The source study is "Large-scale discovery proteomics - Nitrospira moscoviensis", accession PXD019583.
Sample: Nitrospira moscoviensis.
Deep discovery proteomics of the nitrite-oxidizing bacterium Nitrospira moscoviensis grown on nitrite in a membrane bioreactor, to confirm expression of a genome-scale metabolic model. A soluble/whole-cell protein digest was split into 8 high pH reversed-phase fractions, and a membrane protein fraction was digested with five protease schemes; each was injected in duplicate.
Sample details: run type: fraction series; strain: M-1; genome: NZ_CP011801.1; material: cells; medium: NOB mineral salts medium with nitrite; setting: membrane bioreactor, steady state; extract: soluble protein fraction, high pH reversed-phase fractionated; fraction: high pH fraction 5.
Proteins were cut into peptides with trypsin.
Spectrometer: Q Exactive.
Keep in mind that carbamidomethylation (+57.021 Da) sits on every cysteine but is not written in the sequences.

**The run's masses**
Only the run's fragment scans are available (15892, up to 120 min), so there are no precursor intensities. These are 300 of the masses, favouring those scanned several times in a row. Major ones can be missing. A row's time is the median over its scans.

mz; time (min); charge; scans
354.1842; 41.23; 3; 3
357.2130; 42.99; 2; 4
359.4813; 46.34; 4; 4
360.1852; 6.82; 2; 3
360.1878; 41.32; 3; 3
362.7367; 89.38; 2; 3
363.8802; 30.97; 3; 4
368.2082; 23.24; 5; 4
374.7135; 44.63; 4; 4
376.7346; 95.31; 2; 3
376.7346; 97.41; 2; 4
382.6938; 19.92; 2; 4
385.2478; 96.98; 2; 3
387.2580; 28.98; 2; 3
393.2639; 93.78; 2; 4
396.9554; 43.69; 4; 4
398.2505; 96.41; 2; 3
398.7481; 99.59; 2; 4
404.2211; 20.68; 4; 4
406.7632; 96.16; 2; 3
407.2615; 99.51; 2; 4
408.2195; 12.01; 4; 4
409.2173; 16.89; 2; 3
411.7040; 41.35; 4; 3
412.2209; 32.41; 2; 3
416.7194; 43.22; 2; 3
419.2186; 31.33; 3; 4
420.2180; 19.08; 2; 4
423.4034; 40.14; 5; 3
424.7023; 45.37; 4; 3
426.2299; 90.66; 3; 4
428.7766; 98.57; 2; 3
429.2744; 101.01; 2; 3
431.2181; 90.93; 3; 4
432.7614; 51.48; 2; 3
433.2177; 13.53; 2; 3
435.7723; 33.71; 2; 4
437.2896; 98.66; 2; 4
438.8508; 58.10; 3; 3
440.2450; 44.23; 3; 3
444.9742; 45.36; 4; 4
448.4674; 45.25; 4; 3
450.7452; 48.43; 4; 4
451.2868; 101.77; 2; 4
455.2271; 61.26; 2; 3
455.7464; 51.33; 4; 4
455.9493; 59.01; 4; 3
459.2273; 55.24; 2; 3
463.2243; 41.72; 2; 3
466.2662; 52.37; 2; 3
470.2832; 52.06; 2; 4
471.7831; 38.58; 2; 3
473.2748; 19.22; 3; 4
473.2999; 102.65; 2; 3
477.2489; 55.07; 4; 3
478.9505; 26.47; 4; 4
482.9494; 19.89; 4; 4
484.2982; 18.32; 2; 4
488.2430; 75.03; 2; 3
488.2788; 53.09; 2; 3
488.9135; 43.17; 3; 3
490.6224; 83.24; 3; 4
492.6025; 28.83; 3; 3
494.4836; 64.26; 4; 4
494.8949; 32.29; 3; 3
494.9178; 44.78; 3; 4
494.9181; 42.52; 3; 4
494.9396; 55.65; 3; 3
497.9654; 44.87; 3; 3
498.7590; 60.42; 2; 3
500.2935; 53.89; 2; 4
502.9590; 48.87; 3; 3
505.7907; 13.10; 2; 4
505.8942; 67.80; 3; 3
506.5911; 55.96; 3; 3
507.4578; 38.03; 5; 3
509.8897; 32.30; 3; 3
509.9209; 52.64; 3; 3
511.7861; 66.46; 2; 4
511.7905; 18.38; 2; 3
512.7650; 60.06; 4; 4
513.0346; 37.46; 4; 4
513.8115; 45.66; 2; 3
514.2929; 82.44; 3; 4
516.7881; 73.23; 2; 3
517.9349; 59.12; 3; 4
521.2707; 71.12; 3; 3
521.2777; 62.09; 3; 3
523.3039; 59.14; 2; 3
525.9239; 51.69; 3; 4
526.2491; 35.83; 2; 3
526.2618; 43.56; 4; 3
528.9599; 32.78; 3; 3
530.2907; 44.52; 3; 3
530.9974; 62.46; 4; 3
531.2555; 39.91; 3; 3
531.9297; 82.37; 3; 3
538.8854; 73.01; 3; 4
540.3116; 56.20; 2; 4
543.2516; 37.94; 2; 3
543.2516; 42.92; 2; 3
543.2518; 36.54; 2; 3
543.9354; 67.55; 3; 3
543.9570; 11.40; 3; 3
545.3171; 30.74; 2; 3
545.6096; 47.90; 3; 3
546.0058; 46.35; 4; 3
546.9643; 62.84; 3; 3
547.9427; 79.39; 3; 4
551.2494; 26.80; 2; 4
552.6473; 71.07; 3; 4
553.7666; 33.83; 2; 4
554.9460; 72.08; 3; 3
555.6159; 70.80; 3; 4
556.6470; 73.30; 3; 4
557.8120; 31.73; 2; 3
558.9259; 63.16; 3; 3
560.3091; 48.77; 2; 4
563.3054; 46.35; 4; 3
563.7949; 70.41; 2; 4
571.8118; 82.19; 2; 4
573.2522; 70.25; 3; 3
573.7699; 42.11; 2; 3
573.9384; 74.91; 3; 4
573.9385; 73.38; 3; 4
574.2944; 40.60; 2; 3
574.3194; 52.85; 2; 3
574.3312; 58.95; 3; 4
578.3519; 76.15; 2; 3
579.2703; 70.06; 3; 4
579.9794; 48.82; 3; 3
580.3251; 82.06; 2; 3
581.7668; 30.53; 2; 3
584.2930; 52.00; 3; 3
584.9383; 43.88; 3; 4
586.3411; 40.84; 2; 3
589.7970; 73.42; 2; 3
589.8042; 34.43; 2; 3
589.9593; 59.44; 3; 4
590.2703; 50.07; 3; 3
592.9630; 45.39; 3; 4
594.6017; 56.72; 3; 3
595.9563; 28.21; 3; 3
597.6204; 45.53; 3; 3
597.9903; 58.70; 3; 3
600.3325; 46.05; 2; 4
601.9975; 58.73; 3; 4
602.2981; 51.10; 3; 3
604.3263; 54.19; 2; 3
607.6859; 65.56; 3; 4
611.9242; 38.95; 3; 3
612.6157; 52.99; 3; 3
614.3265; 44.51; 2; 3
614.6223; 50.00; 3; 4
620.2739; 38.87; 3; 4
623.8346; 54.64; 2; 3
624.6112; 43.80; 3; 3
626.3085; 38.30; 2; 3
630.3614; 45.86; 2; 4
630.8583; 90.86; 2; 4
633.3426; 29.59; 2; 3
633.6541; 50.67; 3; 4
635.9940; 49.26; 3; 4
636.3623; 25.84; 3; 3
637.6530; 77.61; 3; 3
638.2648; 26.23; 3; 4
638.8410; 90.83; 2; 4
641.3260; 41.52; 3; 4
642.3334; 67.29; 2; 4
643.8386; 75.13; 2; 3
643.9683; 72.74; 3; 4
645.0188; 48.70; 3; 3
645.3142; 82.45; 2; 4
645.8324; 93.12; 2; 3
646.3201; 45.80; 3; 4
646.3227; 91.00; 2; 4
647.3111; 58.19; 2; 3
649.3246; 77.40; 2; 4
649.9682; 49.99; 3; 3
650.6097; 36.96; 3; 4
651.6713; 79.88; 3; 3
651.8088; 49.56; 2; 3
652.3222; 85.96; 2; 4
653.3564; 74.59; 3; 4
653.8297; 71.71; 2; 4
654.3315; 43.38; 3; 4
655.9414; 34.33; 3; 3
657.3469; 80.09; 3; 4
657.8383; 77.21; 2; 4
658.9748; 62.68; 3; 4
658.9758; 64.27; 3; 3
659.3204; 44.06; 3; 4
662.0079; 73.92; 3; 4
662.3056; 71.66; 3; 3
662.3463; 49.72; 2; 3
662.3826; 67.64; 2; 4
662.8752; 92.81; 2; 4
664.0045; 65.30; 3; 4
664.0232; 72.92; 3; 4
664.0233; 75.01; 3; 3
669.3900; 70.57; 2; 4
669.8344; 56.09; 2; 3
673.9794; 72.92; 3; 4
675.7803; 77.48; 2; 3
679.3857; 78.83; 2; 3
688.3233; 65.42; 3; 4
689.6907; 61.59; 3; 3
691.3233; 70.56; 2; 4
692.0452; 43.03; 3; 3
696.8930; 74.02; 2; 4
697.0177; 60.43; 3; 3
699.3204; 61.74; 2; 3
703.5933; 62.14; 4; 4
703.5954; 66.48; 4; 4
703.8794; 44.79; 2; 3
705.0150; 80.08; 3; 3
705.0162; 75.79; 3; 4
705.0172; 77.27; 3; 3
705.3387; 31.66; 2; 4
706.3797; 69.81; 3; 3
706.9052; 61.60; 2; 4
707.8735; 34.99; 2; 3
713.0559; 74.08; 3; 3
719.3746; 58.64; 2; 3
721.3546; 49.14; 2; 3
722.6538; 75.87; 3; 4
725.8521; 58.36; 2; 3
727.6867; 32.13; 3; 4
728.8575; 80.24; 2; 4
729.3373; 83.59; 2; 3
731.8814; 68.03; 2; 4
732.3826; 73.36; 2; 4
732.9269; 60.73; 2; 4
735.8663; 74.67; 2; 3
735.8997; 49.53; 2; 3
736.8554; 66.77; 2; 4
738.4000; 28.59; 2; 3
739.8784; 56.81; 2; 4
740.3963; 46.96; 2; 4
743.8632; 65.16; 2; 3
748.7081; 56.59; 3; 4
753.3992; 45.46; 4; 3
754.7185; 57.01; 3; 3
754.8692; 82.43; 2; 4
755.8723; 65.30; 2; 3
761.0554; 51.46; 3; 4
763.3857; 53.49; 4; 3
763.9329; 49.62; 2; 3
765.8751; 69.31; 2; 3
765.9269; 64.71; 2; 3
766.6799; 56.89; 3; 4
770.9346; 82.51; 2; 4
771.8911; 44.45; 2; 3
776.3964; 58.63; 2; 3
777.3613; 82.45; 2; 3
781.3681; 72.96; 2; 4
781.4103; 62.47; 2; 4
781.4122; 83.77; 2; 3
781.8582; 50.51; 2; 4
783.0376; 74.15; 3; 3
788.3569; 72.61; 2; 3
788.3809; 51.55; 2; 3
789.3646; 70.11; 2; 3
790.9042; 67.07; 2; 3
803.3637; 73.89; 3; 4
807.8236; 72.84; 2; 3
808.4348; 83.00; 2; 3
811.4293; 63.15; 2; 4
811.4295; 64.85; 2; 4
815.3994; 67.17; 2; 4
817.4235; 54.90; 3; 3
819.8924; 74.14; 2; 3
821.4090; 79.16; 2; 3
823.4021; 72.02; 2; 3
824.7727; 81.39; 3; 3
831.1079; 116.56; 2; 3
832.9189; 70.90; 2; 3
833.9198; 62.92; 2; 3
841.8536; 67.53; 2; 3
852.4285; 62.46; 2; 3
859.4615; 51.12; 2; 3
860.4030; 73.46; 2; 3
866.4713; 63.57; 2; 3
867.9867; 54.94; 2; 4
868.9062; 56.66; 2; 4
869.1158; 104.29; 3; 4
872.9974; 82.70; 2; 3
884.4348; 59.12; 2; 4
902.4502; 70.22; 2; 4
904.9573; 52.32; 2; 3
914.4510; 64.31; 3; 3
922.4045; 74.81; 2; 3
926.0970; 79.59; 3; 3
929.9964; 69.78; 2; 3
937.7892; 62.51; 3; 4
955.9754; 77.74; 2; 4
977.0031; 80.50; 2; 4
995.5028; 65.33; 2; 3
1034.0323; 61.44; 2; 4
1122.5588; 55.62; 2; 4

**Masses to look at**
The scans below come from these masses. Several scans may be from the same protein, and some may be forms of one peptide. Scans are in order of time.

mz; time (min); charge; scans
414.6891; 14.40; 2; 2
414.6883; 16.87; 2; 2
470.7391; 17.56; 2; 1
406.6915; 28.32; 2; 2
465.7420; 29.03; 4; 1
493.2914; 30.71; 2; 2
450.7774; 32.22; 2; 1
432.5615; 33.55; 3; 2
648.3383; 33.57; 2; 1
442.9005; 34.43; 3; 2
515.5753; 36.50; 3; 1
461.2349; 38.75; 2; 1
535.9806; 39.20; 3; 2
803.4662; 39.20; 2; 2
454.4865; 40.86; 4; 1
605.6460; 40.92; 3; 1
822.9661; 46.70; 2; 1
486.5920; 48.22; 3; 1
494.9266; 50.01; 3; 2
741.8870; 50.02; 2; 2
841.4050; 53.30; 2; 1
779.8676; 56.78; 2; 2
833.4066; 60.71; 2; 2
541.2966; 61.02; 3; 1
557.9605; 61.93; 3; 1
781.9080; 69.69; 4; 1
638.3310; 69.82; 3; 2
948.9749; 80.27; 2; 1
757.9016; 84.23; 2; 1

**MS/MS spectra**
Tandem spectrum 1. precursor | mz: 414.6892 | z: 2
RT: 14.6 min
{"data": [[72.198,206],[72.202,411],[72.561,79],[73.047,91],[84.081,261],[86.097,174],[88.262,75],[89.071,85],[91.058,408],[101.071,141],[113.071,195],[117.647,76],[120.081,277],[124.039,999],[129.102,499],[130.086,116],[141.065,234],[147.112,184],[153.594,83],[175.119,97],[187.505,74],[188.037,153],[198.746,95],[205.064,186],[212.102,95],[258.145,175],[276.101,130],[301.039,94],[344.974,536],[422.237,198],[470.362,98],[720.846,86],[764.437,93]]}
Marked peaks: 147.112 y1, 422.237 y3, 205.064 b2, 276.101 b3, 129.102 y1-18, 130.086 y1-17, 258.145 y2-17, 141.065 b2-64, 212.102 b3-64, 84.081 imm K-17, 101.071 imm Q, 120.081 imm F
Rank 1: GM[+15.9949]AMFQK
Match confidence: probable
Source protein: Iron-sulfur cluster carrier protein (mrp, A0A0K2GD16)

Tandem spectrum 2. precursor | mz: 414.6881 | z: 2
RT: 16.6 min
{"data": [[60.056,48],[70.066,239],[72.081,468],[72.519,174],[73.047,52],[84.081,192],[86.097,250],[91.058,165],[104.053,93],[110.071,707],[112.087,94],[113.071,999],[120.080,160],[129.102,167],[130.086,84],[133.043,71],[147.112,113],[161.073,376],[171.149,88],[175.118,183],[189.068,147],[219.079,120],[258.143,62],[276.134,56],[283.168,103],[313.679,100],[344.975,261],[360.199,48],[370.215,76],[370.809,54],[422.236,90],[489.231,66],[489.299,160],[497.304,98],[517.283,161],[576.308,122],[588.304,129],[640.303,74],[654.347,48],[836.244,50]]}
Marked peaks: 147.112 y1, 422.236 y3, 640.303 y5, 189.068 b2, 129.102 y1-18, 130.086 y1-17, 258.143 y2-17, 161.073 a2, 84.081 imm K-17, 104.053 imm M, 120.080 imm F
Rank 1: GMAM[+15.9949]FQK
Match confidence: probable
Source protein: Iron-sulfur cluster carrier protein (mrp, A0A0K2GD16)

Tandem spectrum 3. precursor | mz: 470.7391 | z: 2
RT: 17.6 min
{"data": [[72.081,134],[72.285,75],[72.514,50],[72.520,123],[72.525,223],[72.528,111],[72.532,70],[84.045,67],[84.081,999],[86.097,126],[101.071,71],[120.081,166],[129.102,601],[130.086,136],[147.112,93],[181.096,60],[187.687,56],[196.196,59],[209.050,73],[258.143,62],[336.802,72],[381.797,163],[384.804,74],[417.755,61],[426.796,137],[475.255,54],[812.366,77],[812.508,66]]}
Marked peaks: 147.112 y1, 812.366 y7, 129.102 y1-18, 130.086 y1-17, 258.143 y2-17, 84.045 imm Q-17, 84.081 imm K-17, 101.071 imm Q, 120.081 imm F
Rank 1: KGMAMFQK
Match confidence: probable
Source protein: Iron-sulfur cluster carrier protein (mrp, A0A0K2GD16)

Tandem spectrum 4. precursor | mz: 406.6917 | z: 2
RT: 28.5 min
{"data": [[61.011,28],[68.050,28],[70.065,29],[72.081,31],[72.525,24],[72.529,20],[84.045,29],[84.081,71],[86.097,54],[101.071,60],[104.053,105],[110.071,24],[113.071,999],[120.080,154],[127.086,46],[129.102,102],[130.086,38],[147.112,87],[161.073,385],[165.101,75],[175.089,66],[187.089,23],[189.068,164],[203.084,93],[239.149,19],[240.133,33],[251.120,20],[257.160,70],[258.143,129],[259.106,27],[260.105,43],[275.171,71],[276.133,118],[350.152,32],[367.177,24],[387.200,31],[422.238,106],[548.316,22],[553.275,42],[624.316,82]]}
Against scan 2, this peptide measures about 15.99 Da lighter. The peaks in common include that scan's b2, y1 and y3. Shifted by that mass: scan 2's y5 to 624.316.
Marked peaks: 147.112 y1, 275.171 y2, 422.238 y3, 553.275 y4, 624.316 y5, 189.068 b2, 260.105 b3, 129.102 y1-18, 130.086 y1-17, 257.160 y2-18, 258.143 y2-17, 161.073 a2, 350.152 int AMF, 84.045 imm Q-17, 84.081 imm K-17, 101.071 imm Q, 104.053 imm M, 120.080 imm F
Rank 1: GMAMFQK
Match confidence: secure
Source protein: Iron-sulfur cluster carrier protein (mrp, A0A0K2GD16)

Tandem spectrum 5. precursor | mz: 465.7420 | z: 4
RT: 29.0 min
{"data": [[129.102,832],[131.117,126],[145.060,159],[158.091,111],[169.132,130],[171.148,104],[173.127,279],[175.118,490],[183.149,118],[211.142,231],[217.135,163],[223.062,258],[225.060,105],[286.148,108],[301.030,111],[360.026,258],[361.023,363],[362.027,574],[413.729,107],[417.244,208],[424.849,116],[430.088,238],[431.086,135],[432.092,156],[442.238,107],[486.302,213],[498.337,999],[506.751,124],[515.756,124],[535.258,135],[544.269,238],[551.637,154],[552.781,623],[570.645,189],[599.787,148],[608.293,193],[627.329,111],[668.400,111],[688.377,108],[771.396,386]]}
Marked peaks: 175.118 y1, 498.337 y4, 145.060 b2, 515.756 b11^2, 544.269 b12^2, 608.293 b13^2, 158.091 y1-17, 506.751 b11-18^2, 535.258 b12-18^2
Rank 1: SGGGKRPGFEGGQM[+15.9949]PLIR
Match confidence: probable
Source protein: Large ribosomal subunit protein uL15 (rplO, A0A0K2G9M5)

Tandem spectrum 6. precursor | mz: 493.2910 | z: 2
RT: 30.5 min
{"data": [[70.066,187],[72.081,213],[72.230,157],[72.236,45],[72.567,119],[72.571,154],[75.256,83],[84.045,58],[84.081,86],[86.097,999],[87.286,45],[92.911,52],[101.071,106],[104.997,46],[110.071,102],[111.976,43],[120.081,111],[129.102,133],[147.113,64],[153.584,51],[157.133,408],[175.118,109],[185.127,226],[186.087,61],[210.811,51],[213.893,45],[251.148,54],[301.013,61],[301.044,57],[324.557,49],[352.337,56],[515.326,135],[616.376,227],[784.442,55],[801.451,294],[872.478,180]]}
Marked peaks: 175.118 y1, 515.326 y5, 616.376 y6, 801.451 y8, 872.478 y9, 185.127 b2, 157.133 a2, 186.087 int GQ, 84.045 imm Q-17, 86.097 imm L/I, 101.071 imm Q
Rank 1: IAGQTGGLLR
Match confidence: secure
Source protein: Protease HtpX (htpX, A0A0K2G9D3)

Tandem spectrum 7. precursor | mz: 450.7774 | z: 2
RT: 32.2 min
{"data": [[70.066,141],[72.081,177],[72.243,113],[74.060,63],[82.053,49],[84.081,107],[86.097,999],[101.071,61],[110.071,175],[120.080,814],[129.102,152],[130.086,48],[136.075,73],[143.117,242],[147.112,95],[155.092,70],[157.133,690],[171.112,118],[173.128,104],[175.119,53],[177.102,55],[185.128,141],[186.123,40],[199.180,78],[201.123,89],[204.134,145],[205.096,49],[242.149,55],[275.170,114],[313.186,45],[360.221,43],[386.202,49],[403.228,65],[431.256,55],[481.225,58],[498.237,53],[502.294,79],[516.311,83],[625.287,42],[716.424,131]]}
Marked peaks: 147.112 y1, 204.134 y2, 275.170 y3, 403.228 y4, 516.311 y5, 716.424 y7, 185.128 b2, 129.102 y1-18, 130.086 y1-17, 186.123 y2-18, 386.202 y4-17, 157.133 a2, 173.128 int IS-28, 201.123 int IS, 242.149 int IQ, 313.186 int IQA, 84.081 imm K-17, 86.097 imm L/I, 101.071 imm Q
Rank 1: AISLIQAGK
Match confidence: secure
Source protein: Putative Acyltransferase (NITMOv2_0358, A0A0K2G7E9)

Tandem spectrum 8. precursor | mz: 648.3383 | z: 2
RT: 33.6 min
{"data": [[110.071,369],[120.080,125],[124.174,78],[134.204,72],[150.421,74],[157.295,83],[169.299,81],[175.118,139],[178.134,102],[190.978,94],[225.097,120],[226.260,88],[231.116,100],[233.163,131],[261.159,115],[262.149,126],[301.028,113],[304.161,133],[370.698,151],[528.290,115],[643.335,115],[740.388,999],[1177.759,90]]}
Marked peaks: 175.118 y1, 304.161 y2, 643.335 y5, 740.388 y6, 370.698 y6^2, 261.159 b2, 233.163 a2, 225.097 int SH, 110.071 imm H, 120.080 imm F
Rank 1: LFASHPPIEER
Match confidence: secure
Source protein: Protease HtpX (htpX, A0A0K2G9D3)

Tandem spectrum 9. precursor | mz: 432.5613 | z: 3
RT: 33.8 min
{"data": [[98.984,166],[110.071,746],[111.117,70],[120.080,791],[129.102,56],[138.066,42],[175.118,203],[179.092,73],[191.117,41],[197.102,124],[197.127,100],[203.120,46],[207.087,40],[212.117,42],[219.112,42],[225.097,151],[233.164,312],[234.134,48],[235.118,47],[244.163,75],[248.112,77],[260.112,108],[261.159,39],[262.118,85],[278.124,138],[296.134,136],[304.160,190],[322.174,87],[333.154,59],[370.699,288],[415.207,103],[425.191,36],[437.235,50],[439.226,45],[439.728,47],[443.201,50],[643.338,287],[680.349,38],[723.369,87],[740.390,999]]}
The same neutral mass as scan 8, at another charge and at about the same time. Shared peaks include that scan's b2, y1, y2, y5, y6 and y6^2.
Marked peaks: 175.118 y1, 304.160 y2, 643.338 y5, 322.174 y5^2, 740.390 y6, 370.699 y6^2, 439.226 y7^2, 261.159 b2, 723.369 y6-17, 233.164 a2, 191.117 int FA-28, 197.102 int SH-28, 207.087 int SH-18, 219.112 int FA, 225.097 int SH, 235.118 int HP, 278.124 int ASH-18, 296.134 int ASH, 437.235 int PPIE, 443.201 int FASH, 110.071 imm H, 120.080 imm F, 439.728 y7^2 13C
Rank 1: LFASHPPIEER
Match confidence: secure
Source protein: Protease HtpX (htpX, A0A0K2G9D3)

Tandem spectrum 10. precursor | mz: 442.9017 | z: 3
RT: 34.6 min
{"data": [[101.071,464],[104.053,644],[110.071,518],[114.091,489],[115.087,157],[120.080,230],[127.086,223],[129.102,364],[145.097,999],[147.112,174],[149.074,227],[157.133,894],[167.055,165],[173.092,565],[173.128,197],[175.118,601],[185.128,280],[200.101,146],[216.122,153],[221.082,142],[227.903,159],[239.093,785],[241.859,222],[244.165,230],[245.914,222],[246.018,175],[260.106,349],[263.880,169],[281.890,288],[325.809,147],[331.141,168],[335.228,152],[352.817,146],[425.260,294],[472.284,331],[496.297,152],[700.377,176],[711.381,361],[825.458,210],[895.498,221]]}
Marked peaks: 175.118 y1, 425.260 y3, 496.297 y4, 711.381 y6, 895.498 y8, 173.092 b2, 145.097 a2, 331.141 int AMQ, 101.071 imm Q, 104.053 imm M, 110.071 imm H
Rank 1: TAMQALNTAHLR
Match confidence: secure
Source protein: Putative Cytochrome P450 (NITMOv2_0520, A0A0K2G7L5)

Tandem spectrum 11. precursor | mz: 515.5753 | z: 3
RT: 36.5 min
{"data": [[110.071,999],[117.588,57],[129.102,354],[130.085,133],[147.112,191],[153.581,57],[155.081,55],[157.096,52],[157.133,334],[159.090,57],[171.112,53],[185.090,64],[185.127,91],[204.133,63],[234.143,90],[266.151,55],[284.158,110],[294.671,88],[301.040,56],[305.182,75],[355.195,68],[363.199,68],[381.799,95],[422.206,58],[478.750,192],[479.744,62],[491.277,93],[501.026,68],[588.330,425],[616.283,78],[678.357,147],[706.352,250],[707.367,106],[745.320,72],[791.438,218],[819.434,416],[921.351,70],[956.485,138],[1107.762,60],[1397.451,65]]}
Marked peaks: 147.112 y1, 234.143 y2, 157.096 b3^2, 129.102 y1-18, 130.085 y1-17, 363.199 y3-18, 159.090 imm W
Rank 1: KPSWNVM[+15.9949]MSSFSK
Match confidence: outside chance
Alternative assignments: KPSWNVMM[+15.9949]SSFSK [outside chance]
Localization is not certain.
Source protein: SpoVT-AbrB domain-containing protein (NITMOv2_1061, A0A0K2GA82), if the peptide is right

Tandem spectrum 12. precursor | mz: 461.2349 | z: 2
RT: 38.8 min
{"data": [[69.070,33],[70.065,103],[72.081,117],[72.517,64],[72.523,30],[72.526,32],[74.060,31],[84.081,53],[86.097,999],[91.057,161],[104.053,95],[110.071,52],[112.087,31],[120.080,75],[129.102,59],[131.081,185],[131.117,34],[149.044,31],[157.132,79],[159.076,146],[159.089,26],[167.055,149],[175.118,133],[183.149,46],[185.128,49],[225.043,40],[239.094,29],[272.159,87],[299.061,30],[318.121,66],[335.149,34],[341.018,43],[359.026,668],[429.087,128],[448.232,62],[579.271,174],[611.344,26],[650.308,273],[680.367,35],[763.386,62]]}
Marked peaks: 175.118 y1, 335.149 y2, 448.232 y3, 579.271 y4, 650.308 y5, 763.386 y6, 159.076 b2, 272.159 b3, 318.121 y2-17, 131.081 a2, 157.132 int AI-28, 185.128 int AI, 86.097 imm L/I, 104.053 imm M, 112.087 imm R-17
Rank 1: SAIAMLCR
Match confidence: secure
Source protein: Putative Cytochrome P450 (NITMOv2_0520, A0A0K2G7L5)

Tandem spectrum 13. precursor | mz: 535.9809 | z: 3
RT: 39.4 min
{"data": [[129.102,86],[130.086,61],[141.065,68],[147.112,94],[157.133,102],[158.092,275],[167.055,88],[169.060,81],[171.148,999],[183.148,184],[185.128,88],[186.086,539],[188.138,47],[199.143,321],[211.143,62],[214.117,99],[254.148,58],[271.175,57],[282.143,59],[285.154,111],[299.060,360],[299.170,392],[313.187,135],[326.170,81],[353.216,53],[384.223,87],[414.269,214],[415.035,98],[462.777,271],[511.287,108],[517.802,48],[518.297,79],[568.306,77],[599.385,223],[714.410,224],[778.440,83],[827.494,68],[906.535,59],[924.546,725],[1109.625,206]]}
Marked peaks: 147.112 y1, 414.269 y4, 599.385 y6, 714.410 y7, 827.494 y8, 924.546 y9, 462.777 y9^2, 1109.625 y11, 199.143 b2, 313.187 b3, 384.223 b4, 129.102 y1-18, 130.086 y1-17, 906.535 y9-18, 517.802 y10-18^2, 518.297 y10-17^2, 171.148 a2, 157.133 int AI-28, 158.092 int NA-28, 183.148 int PI-28, 185.128 int AI, 186.086 int NA, 211.143 int PI, 214.117 int VN, 285.154 int VNA, 299.170 int NAI, 326.170 int PID, 511.287 int PIDGK, 568.306 int PIDGKG
Rank 1: VVNAIGQPIDGKGPIK
Match confidence: secure
Source protein: ATP synthase subunit alpha (atpA, A0A0K2G725)

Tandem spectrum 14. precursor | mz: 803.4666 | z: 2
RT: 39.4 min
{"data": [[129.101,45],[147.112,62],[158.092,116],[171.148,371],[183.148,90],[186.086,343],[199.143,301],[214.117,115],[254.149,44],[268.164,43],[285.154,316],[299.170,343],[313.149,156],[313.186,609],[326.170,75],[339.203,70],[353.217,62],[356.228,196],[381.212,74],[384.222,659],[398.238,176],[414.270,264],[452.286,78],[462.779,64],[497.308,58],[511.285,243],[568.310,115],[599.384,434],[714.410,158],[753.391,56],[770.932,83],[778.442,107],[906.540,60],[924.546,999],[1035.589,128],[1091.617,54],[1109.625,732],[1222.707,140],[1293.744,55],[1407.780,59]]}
Same neutral mass as scan 13, at another charge and at about the same time. Shared peaks include that scan's b4, y1, y4, y6, y7, y9, y9^2 and y11.
Marked peaks: 147.112 y1, 414.270 y4, 599.384 y6, 714.410 y7, 924.546 y9, 462.779 y9^2, 1109.625 y11, 1222.707 y12, 1293.744 y13, 1407.780 y14, 199.143 b2, 313.186 b3, 384.222 b4, 497.308 b5, 129.101 y1-18, 906.540 y9-18, 1091.617 y11-18, 171.148 a2, 356.228 a4, 158.092 int NA-28, 186.086 int NA, 214.117 int VN, 268.164 int GPI, 285.154 int VNA, 299.170 int NAI, 326.170 int PID, 339.203 int QPI, 398.238 int VNAI, 511.285 int PIDGK, 568.310 int PIDGKG
Rank 1: VVNAIGQPIDGKGPIK
Match confidence: secure
Source protein: ATP synthase subunit alpha (atpA, A0A0K2G725)

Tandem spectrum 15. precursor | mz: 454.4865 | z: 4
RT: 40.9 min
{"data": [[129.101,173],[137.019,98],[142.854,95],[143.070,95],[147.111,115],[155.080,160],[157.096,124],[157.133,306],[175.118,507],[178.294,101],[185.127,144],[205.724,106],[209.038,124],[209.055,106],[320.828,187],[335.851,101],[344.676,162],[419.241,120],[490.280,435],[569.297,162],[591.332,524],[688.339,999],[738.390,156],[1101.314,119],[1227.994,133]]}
Marked peaks: 175.118 y1, 688.339 y6, 344.676 y6^2, 569.297 y11^2, 185.127 b2, 157.133 a2, 129.101 int GV-28, 155.080 int PG, 157.096 int GV
Rank 1: LAAEHGVAIGAHPGFPDR
Match confidence: uncertain
Source protein: Putative lactam utilization protein, UPF0271 family (ybgL, A0A0K2GCE1), if the peptide is right

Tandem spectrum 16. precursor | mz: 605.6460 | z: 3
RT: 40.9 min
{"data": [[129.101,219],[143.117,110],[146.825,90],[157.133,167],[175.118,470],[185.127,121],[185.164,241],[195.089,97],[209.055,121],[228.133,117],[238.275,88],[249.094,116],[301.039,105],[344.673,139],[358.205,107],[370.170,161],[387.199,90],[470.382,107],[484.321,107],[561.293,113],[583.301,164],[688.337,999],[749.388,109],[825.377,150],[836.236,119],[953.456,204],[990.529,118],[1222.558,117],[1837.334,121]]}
Marked peaks: 175.118 y1, 387.199 y3, 688.337 y6, 344.673 y6^2, 953.456 y9, 185.127 b2, 749.388 b8, 990.529 b11, 370.170 y3-17, 157.133 a2, 195.089 int HG, 228.133 int GVA
Rank 1: LAAEHGVAIGAHPGFPDR
Match confidence: probable
Source protein: Putative lactam utilization protein, UPF0271 family (ybgL, A0A0K2GCE1)

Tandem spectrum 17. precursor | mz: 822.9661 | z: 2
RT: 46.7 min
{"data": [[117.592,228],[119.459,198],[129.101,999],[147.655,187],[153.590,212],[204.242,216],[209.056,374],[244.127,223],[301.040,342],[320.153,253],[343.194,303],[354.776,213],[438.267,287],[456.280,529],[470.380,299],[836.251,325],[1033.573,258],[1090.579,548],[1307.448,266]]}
Marked peaks: 1033.573 y10, 1090.579 y11, 343.194 b3, 456.280 b4, 129.101 y1-18, 438.267 b4-18
Rank 1: VDKIVGPGNIYVATAK
Match confidence: probable
Source protein: Histidinol dehydrogenase (hisD, A0A0K2G8J1)

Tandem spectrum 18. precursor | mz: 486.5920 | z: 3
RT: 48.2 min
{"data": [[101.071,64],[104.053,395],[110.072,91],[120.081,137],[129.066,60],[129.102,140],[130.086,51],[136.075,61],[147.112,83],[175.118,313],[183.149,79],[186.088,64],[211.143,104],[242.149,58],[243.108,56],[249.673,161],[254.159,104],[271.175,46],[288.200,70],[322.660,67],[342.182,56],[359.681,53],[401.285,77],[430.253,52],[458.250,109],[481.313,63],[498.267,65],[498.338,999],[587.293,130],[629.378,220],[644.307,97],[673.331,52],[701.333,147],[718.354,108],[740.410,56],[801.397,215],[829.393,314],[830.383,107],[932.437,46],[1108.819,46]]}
Marked peaks: 175.118 y1, 288.200 y2, 401.285 y3, 498.338 y4, 249.673 y4^2, 629.378 y5, 254.159 b2, 458.250 b4, 587.293 b5, 644.307 b6, 322.660 b6^2, 701.333 b7, 829.393 b8, 271.175 y2-17, 481.313 y4-17, 740.410 y6-17, 430.253 a4, 801.397 a8, 183.149 int PL-28, 186.088 int GQ, 211.143 int PL, 243.108 int GGQ, 342.182 int MPL, 101.071 imm Q, 104.053 imm M, 120.081 imm F
Rank 1: RPGFEGGQMPLIR
Match confidence: secure
Source protein: Large ribosomal subunit protein uL15 (rplO, A0A0K2G9M5)

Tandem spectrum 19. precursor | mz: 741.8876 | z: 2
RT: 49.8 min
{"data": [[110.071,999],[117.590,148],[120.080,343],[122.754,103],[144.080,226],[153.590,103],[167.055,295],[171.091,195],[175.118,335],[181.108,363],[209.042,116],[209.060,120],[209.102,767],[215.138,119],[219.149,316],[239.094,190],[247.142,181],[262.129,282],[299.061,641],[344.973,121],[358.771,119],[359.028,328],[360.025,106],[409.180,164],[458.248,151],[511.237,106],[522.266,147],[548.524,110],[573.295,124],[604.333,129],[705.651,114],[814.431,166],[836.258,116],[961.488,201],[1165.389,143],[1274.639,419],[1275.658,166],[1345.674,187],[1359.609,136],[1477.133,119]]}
Marked peaks: 175.118 y1, 573.295 y5, 814.431 y7, 209.102 b2, 409.180 b4, 522.266 b5, 262.129 b3-18, 181.108 a2, 110.071 imm H, 120.080 imm F
Rank 1: HAAELFQLAPTER
Match confidence: secure
Source protein: HIT domain-containing protein (NITMOv2_0795, A0A0K2G8G5)

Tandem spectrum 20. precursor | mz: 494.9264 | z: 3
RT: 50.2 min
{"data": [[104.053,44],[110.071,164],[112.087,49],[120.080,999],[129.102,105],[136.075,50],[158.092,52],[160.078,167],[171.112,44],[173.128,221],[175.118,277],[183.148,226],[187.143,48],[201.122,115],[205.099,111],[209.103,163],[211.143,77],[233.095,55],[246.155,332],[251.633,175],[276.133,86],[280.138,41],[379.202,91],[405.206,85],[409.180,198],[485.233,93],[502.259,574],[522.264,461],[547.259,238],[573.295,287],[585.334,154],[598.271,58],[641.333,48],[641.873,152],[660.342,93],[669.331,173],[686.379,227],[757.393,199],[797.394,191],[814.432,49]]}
The same neutral mass as scan 19, at another charge and at about the same time. Shared peaks include scan 19's b2, b4, b5, y1, y5 and y7.
Marked peaks: 175.118 y1, 405.206 y3, 502.259 y4, 251.633 y4^2, 573.295 y5, 686.379 y6, 814.432 y7, 209.103 b2, 280.138 b3, 409.180 b4, 522.264 b5, 669.331 b6, 797.394 b7, 158.092 y1-17, 485.233 y4-17, 641.333 a6, 276.133 int FQ, 110.071 imm H, 112.087 imm R-17, 120.080 imm F
Rank 1: HAAELFQLAPTER
Match confidence: secure
Source protein: HIT domain-containing protein (NITMOv2_0795, A0A0K2G8G5)

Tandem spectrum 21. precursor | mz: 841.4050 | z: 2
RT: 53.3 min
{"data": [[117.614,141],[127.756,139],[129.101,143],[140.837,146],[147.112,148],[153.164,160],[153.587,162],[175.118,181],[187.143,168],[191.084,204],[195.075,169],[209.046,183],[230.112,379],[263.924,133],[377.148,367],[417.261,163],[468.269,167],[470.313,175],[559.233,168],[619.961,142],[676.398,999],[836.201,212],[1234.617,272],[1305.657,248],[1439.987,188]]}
Marked peaks: 147.112 y1, 676.398 y6, 1234.617 y12, 1305.657 y13, 230.112 b2, 377.148 b3, 129.101 y1-18, 559.233 int PSSTAD
Rank 1: TQM[+15.9949]APSSTADPLATFK
Match confidence: probable
Source protein: Protease HtpX (htpX, A0A0K2G9D3)

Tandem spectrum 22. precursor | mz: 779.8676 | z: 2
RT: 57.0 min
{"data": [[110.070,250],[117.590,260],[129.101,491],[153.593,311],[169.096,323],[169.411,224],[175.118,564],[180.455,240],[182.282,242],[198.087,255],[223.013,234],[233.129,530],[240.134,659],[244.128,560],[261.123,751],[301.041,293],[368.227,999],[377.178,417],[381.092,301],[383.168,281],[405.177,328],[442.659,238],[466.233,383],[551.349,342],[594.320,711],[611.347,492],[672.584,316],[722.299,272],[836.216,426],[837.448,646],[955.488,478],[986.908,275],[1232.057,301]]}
Marked peaks: 244.128 y2, 611.347 y6, 837.448 y8, 405.177 b4, 722.299 b6, 594.320 y6-17, 240.134 int PAA, 368.227 int PAAK, 466.233 int PEPAA
Rank 1: SGPYMWPEPAAKPQ
Match confidence: probable
Source protein: NADH-quinone oxidoreductase, subunit E (nuoE, A0A0K2G7N5)

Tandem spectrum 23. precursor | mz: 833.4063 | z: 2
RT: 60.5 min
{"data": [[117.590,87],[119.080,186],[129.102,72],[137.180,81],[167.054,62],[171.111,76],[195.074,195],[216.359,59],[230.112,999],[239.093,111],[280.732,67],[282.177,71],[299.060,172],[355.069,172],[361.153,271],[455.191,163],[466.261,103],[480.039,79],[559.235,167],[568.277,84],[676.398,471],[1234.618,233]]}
Relative to scan 21, the neutral mass is about 16.00 Da lighter. The peaks in common include that scan's b2, y6 and y12. Moved by the same mass: that scan's b3 to 361.153.
Marked peaks: 466.261 y4, 676.398 y6, 1234.618 y12, 230.112 b2, 361.153 b3, 129.102 y1-18, 282.177 int PLA, 559.235 int PSSTAD
Rank 1: TQMAPSSTADPLATFK
Match confidence: probable
Source protein: Protease HtpX (htpX, A0A0K2G9D3)

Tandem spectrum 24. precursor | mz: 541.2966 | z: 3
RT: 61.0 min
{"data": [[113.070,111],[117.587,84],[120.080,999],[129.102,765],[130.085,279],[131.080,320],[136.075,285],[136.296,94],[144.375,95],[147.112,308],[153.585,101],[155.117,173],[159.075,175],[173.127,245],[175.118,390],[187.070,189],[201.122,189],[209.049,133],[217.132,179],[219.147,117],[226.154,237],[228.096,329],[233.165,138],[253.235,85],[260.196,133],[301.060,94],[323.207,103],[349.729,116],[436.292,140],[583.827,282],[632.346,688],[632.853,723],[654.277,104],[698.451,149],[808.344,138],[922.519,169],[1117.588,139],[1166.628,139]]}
Marked peaks: 147.112 y1, 260.196 y2, 922.519 y7, 1166.628 y9, 583.827 y9^2, 632.346 y10^2, 159.075 b2, 129.102 y1-18, 130.085 y1-17, 228.096 b3-18, 131.080 a2, 173.127 int SL-28, 201.122 int SL, 120.080 imm F, 136.075 imm Y, 632.853 y10^2 13C
Rank 1: ASSLPPFYKEELLK
Match confidence: probable
Source protein: Peptide chain release factor, class I (yaeJ, A0A0K2G6W4)

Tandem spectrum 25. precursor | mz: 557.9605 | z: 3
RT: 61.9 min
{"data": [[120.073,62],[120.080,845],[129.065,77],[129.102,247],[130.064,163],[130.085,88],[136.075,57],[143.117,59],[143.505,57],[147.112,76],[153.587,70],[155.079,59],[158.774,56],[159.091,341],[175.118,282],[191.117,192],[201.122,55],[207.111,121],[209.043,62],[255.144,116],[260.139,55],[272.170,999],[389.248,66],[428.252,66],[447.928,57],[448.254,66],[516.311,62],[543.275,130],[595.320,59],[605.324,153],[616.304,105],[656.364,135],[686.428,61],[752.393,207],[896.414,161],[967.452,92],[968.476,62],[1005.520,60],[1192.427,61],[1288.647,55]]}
Marked peaks: 175.118 y1, 272.170 y2, 616.304 y5, 428.252 b4, 543.275 b5, 656.364 b6, 255.144 y2-17, 159.091 imm W
Rank 1: GEKIDIITWTQDPR
Match confidence: probable
Source protein: Transcription termination/antitermination protein NusA (nusA, A0A0K2GIS2)

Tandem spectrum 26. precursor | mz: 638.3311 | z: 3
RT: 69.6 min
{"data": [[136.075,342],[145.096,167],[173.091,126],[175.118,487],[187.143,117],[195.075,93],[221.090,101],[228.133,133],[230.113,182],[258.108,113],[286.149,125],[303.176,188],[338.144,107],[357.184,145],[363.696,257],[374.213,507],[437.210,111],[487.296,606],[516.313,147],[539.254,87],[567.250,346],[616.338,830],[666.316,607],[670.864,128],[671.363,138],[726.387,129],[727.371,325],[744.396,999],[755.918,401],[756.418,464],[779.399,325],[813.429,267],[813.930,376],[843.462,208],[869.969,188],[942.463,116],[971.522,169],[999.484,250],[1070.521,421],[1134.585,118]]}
Marked peaks: 175.118 y1, 303.176 y2, 374.213 y3, 487.296 y4, 616.338 y5, 744.396 y6, 843.462 y7, 971.522 y9, 1134.585 y10, 230.113 b2, 567.250 b5, 666.316 b6, 779.399 b7, 942.463 b8, 999.484 b9, 1070.521 b10, 286.149 y2-17, 357.184 y3-17, 726.387 y6-18, 727.371 y6-17, 363.696 y6-18^2, 539.254 a5, 221.090 int YG, 228.133 int VQ, 258.108 int QE, 338.144 int AEH, 437.210 int AEHV, 136.075 imm Y
Rank 1: TQAEHVIYGAVQEIAQR
Match confidence: secure
Source protein: Protease HtpX (htpX, A0A0K2G9D3)

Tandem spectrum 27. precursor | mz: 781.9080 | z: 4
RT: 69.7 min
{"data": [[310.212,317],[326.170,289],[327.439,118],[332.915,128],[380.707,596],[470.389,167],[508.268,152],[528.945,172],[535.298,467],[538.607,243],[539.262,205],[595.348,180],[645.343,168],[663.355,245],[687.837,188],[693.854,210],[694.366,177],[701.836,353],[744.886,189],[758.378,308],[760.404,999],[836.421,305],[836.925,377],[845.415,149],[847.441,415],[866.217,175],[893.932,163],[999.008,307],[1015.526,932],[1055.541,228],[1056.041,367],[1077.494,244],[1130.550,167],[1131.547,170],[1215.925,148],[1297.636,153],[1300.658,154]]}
Marked peaks: 535.298 y5, 663.355 y6, 760.404 y7, 380.707 y7^2, 847.441 y8, 1015.526 y10, 508.268 y10^2, 1130.550 y11, 1300.658 y13, 758.378 b15^2, 1055.541 b21^2, 310.212 int PIV, 326.170 int PID, 1056.041 b21^2 13C, 1131.547 y11 13C
Rank 1: IPIDPAIRDGGDTGHPIVVADPASPQAAAFR
Match confidence: probable
Source protein: Iron-sulfur cluster carrier protein (mrp, A0A0K2GD16)

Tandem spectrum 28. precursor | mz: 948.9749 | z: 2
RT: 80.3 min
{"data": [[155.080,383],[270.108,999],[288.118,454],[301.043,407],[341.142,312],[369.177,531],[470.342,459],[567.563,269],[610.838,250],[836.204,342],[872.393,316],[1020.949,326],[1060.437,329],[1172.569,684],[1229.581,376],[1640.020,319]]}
Marked peaks: 1172.569 y11, 1229.581 y12, 288.118 b3, 270.108 b3-18, 369.177 b4-18, 155.080 int GP
Rank 1: DATVAPLGPPVCDAMAIAK
Match confidence: uncertain
Source protein: Oxidoreductase domain protein (NITMOv2_3407, A0A0K2GG17), if the peptide is right

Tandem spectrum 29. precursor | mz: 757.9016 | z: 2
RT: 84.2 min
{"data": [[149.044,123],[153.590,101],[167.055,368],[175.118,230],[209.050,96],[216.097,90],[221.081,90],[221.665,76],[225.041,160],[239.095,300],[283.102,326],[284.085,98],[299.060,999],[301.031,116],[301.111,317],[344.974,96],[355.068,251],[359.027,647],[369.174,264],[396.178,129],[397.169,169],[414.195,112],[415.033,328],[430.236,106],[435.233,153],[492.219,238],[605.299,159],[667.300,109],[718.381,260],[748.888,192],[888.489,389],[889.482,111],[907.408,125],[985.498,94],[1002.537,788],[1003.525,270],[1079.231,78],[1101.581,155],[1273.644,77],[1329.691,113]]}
Marked peaks: 175.118 y1, 492.219 y4, 605.299 y5, 718.381 y6, 888.489 y8, 1002.537 y9, 1101.581 y10, 1329.691 y12, 301.111 b3, 414.195 b4, 985.498 y9-17, 283.102 b3-18, 284.085 b3-17, 396.178 b4-18, 397.169 b4-17, 667.300 b7-17, 748.888 prec-18^2
Rank 1: QGDLVNGIILGMER
Match confidence: secure
Source protein: Transcription termination/antitermination protein NusA (nusA, A0A0K2GIS2)

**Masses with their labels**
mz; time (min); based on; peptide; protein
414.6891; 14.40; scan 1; GM[+15.9949]AMFQK; mrp
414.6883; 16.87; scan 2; GMAM[+15.9949]FQK; mrp
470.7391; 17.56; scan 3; KGMAMFQK; mrp
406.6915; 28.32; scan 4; GMAMFQK; mrp
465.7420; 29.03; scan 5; SGGGKRPGFEGGQM[+15.9949]PLIR; rplO
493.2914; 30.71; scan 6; IAGQTGGLLR; htpX
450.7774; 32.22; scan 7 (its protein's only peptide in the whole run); AISLIQAGK; Putative Acyltransferase (A0A0K2G7E9) (rests on one peptide)
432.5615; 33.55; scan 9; LFASHPPIEER; htpX
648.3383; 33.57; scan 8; LFASHPPIEER; htpX
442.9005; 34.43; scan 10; TAMQALNTAHLR; Putative Cytochrome P450 (A0A0K2G7L5)
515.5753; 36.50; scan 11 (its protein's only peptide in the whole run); KPSWNVM[+15.9949]MSSFSK (only a guess); SpoVT-AbrB domain-containing protein (A0A0K2GA82), if the peptide is right (rests on one peptide)
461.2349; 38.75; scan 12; SAIAMLCR; Putative Cytochrome P450 (A0A0K2G7L5)
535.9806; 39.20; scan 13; VVNAIGQPIDGKGPIK; atpA
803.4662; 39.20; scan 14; VVNAIGQPIDGKGPIK; atpA
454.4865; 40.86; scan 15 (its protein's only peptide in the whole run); LAAEHGVAIGAHPGFPDR (uncertain); ybgL, if the peptide is right (rests on one peptide)
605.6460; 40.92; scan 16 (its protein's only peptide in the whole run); LAAEHGVAIGAHPGFPDR; ybgL (rests on one peptide)
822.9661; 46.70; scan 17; VDKIVGPGNIYVATAK; hisD
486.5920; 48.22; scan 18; RPGFEGGQMPLIR; rplO
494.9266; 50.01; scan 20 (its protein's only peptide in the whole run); HAAELFQLAPTER; HIT domain-containing protein (A0A0K2G8G5) (rests on one peptide)
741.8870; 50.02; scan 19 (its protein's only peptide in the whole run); HAAELFQLAPTER; HIT domain-containing protein (A0A0K2G8G5) (rests on one peptide)
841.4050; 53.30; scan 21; TQM[+15.9949]APSSTADPLATFK; htpX
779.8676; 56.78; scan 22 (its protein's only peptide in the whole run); SGPYMWPEPAAKPQ; nuoE (rests on one peptide)
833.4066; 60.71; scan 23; TQMAPSSTADPLATFK; htpX
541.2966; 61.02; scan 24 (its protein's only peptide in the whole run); ASSLPPFYKEELLK; yaeJ (rests on one peptide)
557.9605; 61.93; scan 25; GEKIDIITWTQDPR; nusA
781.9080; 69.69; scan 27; IPIDPAIRDGGDTGHPIVVADPASPQAAAFR; mrp
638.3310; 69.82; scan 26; TQAEHVIYGAVQEIAQR; htpX
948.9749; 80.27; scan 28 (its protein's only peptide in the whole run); DATVAPLGPPVCDAMAIAK (uncertain); Oxidoreductase domain protein (A0A0K2GG17), if the peptide is right (rests on one peptide)
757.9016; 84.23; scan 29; QGDLVNGIILGMER; nusA

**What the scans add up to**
- Scans 1, 2, 3, 4 and 27: 3 peptides of Iron-sulfur cluster carrier protein (mrp, A0A0K2GD16). These scans cover residues 173-180 and 227-257 of its 290 residues.
- Scans 5 and 18: 2 peptides of Large ribosomal subunit protein uL15 (rplO, A0A0K2G9M5). These scans cover residues 42-59 of its 149 residues.
- Scans 6, 8, 9, 21, 23 and 26: 4 peptides of Protease HtpX (htpX, A0A0K2G9D3). These scans cover residues 81-97 and 249-285 of its 292 residues.
- Scans 10 and 12: 2 peptides of Putative Cytochrome P450 (NITMOv2_0520, A0A0K2G7L5). These scans cover residues 131-142 and 453-460 of its 515 residues.
- Scans 25 and 29: 2 peptides of Transcription termination/antitermination protein NusA (nusA, A0A0K2GIS2). These scans cover residues 134-147 and 267-280 of its 389 residues.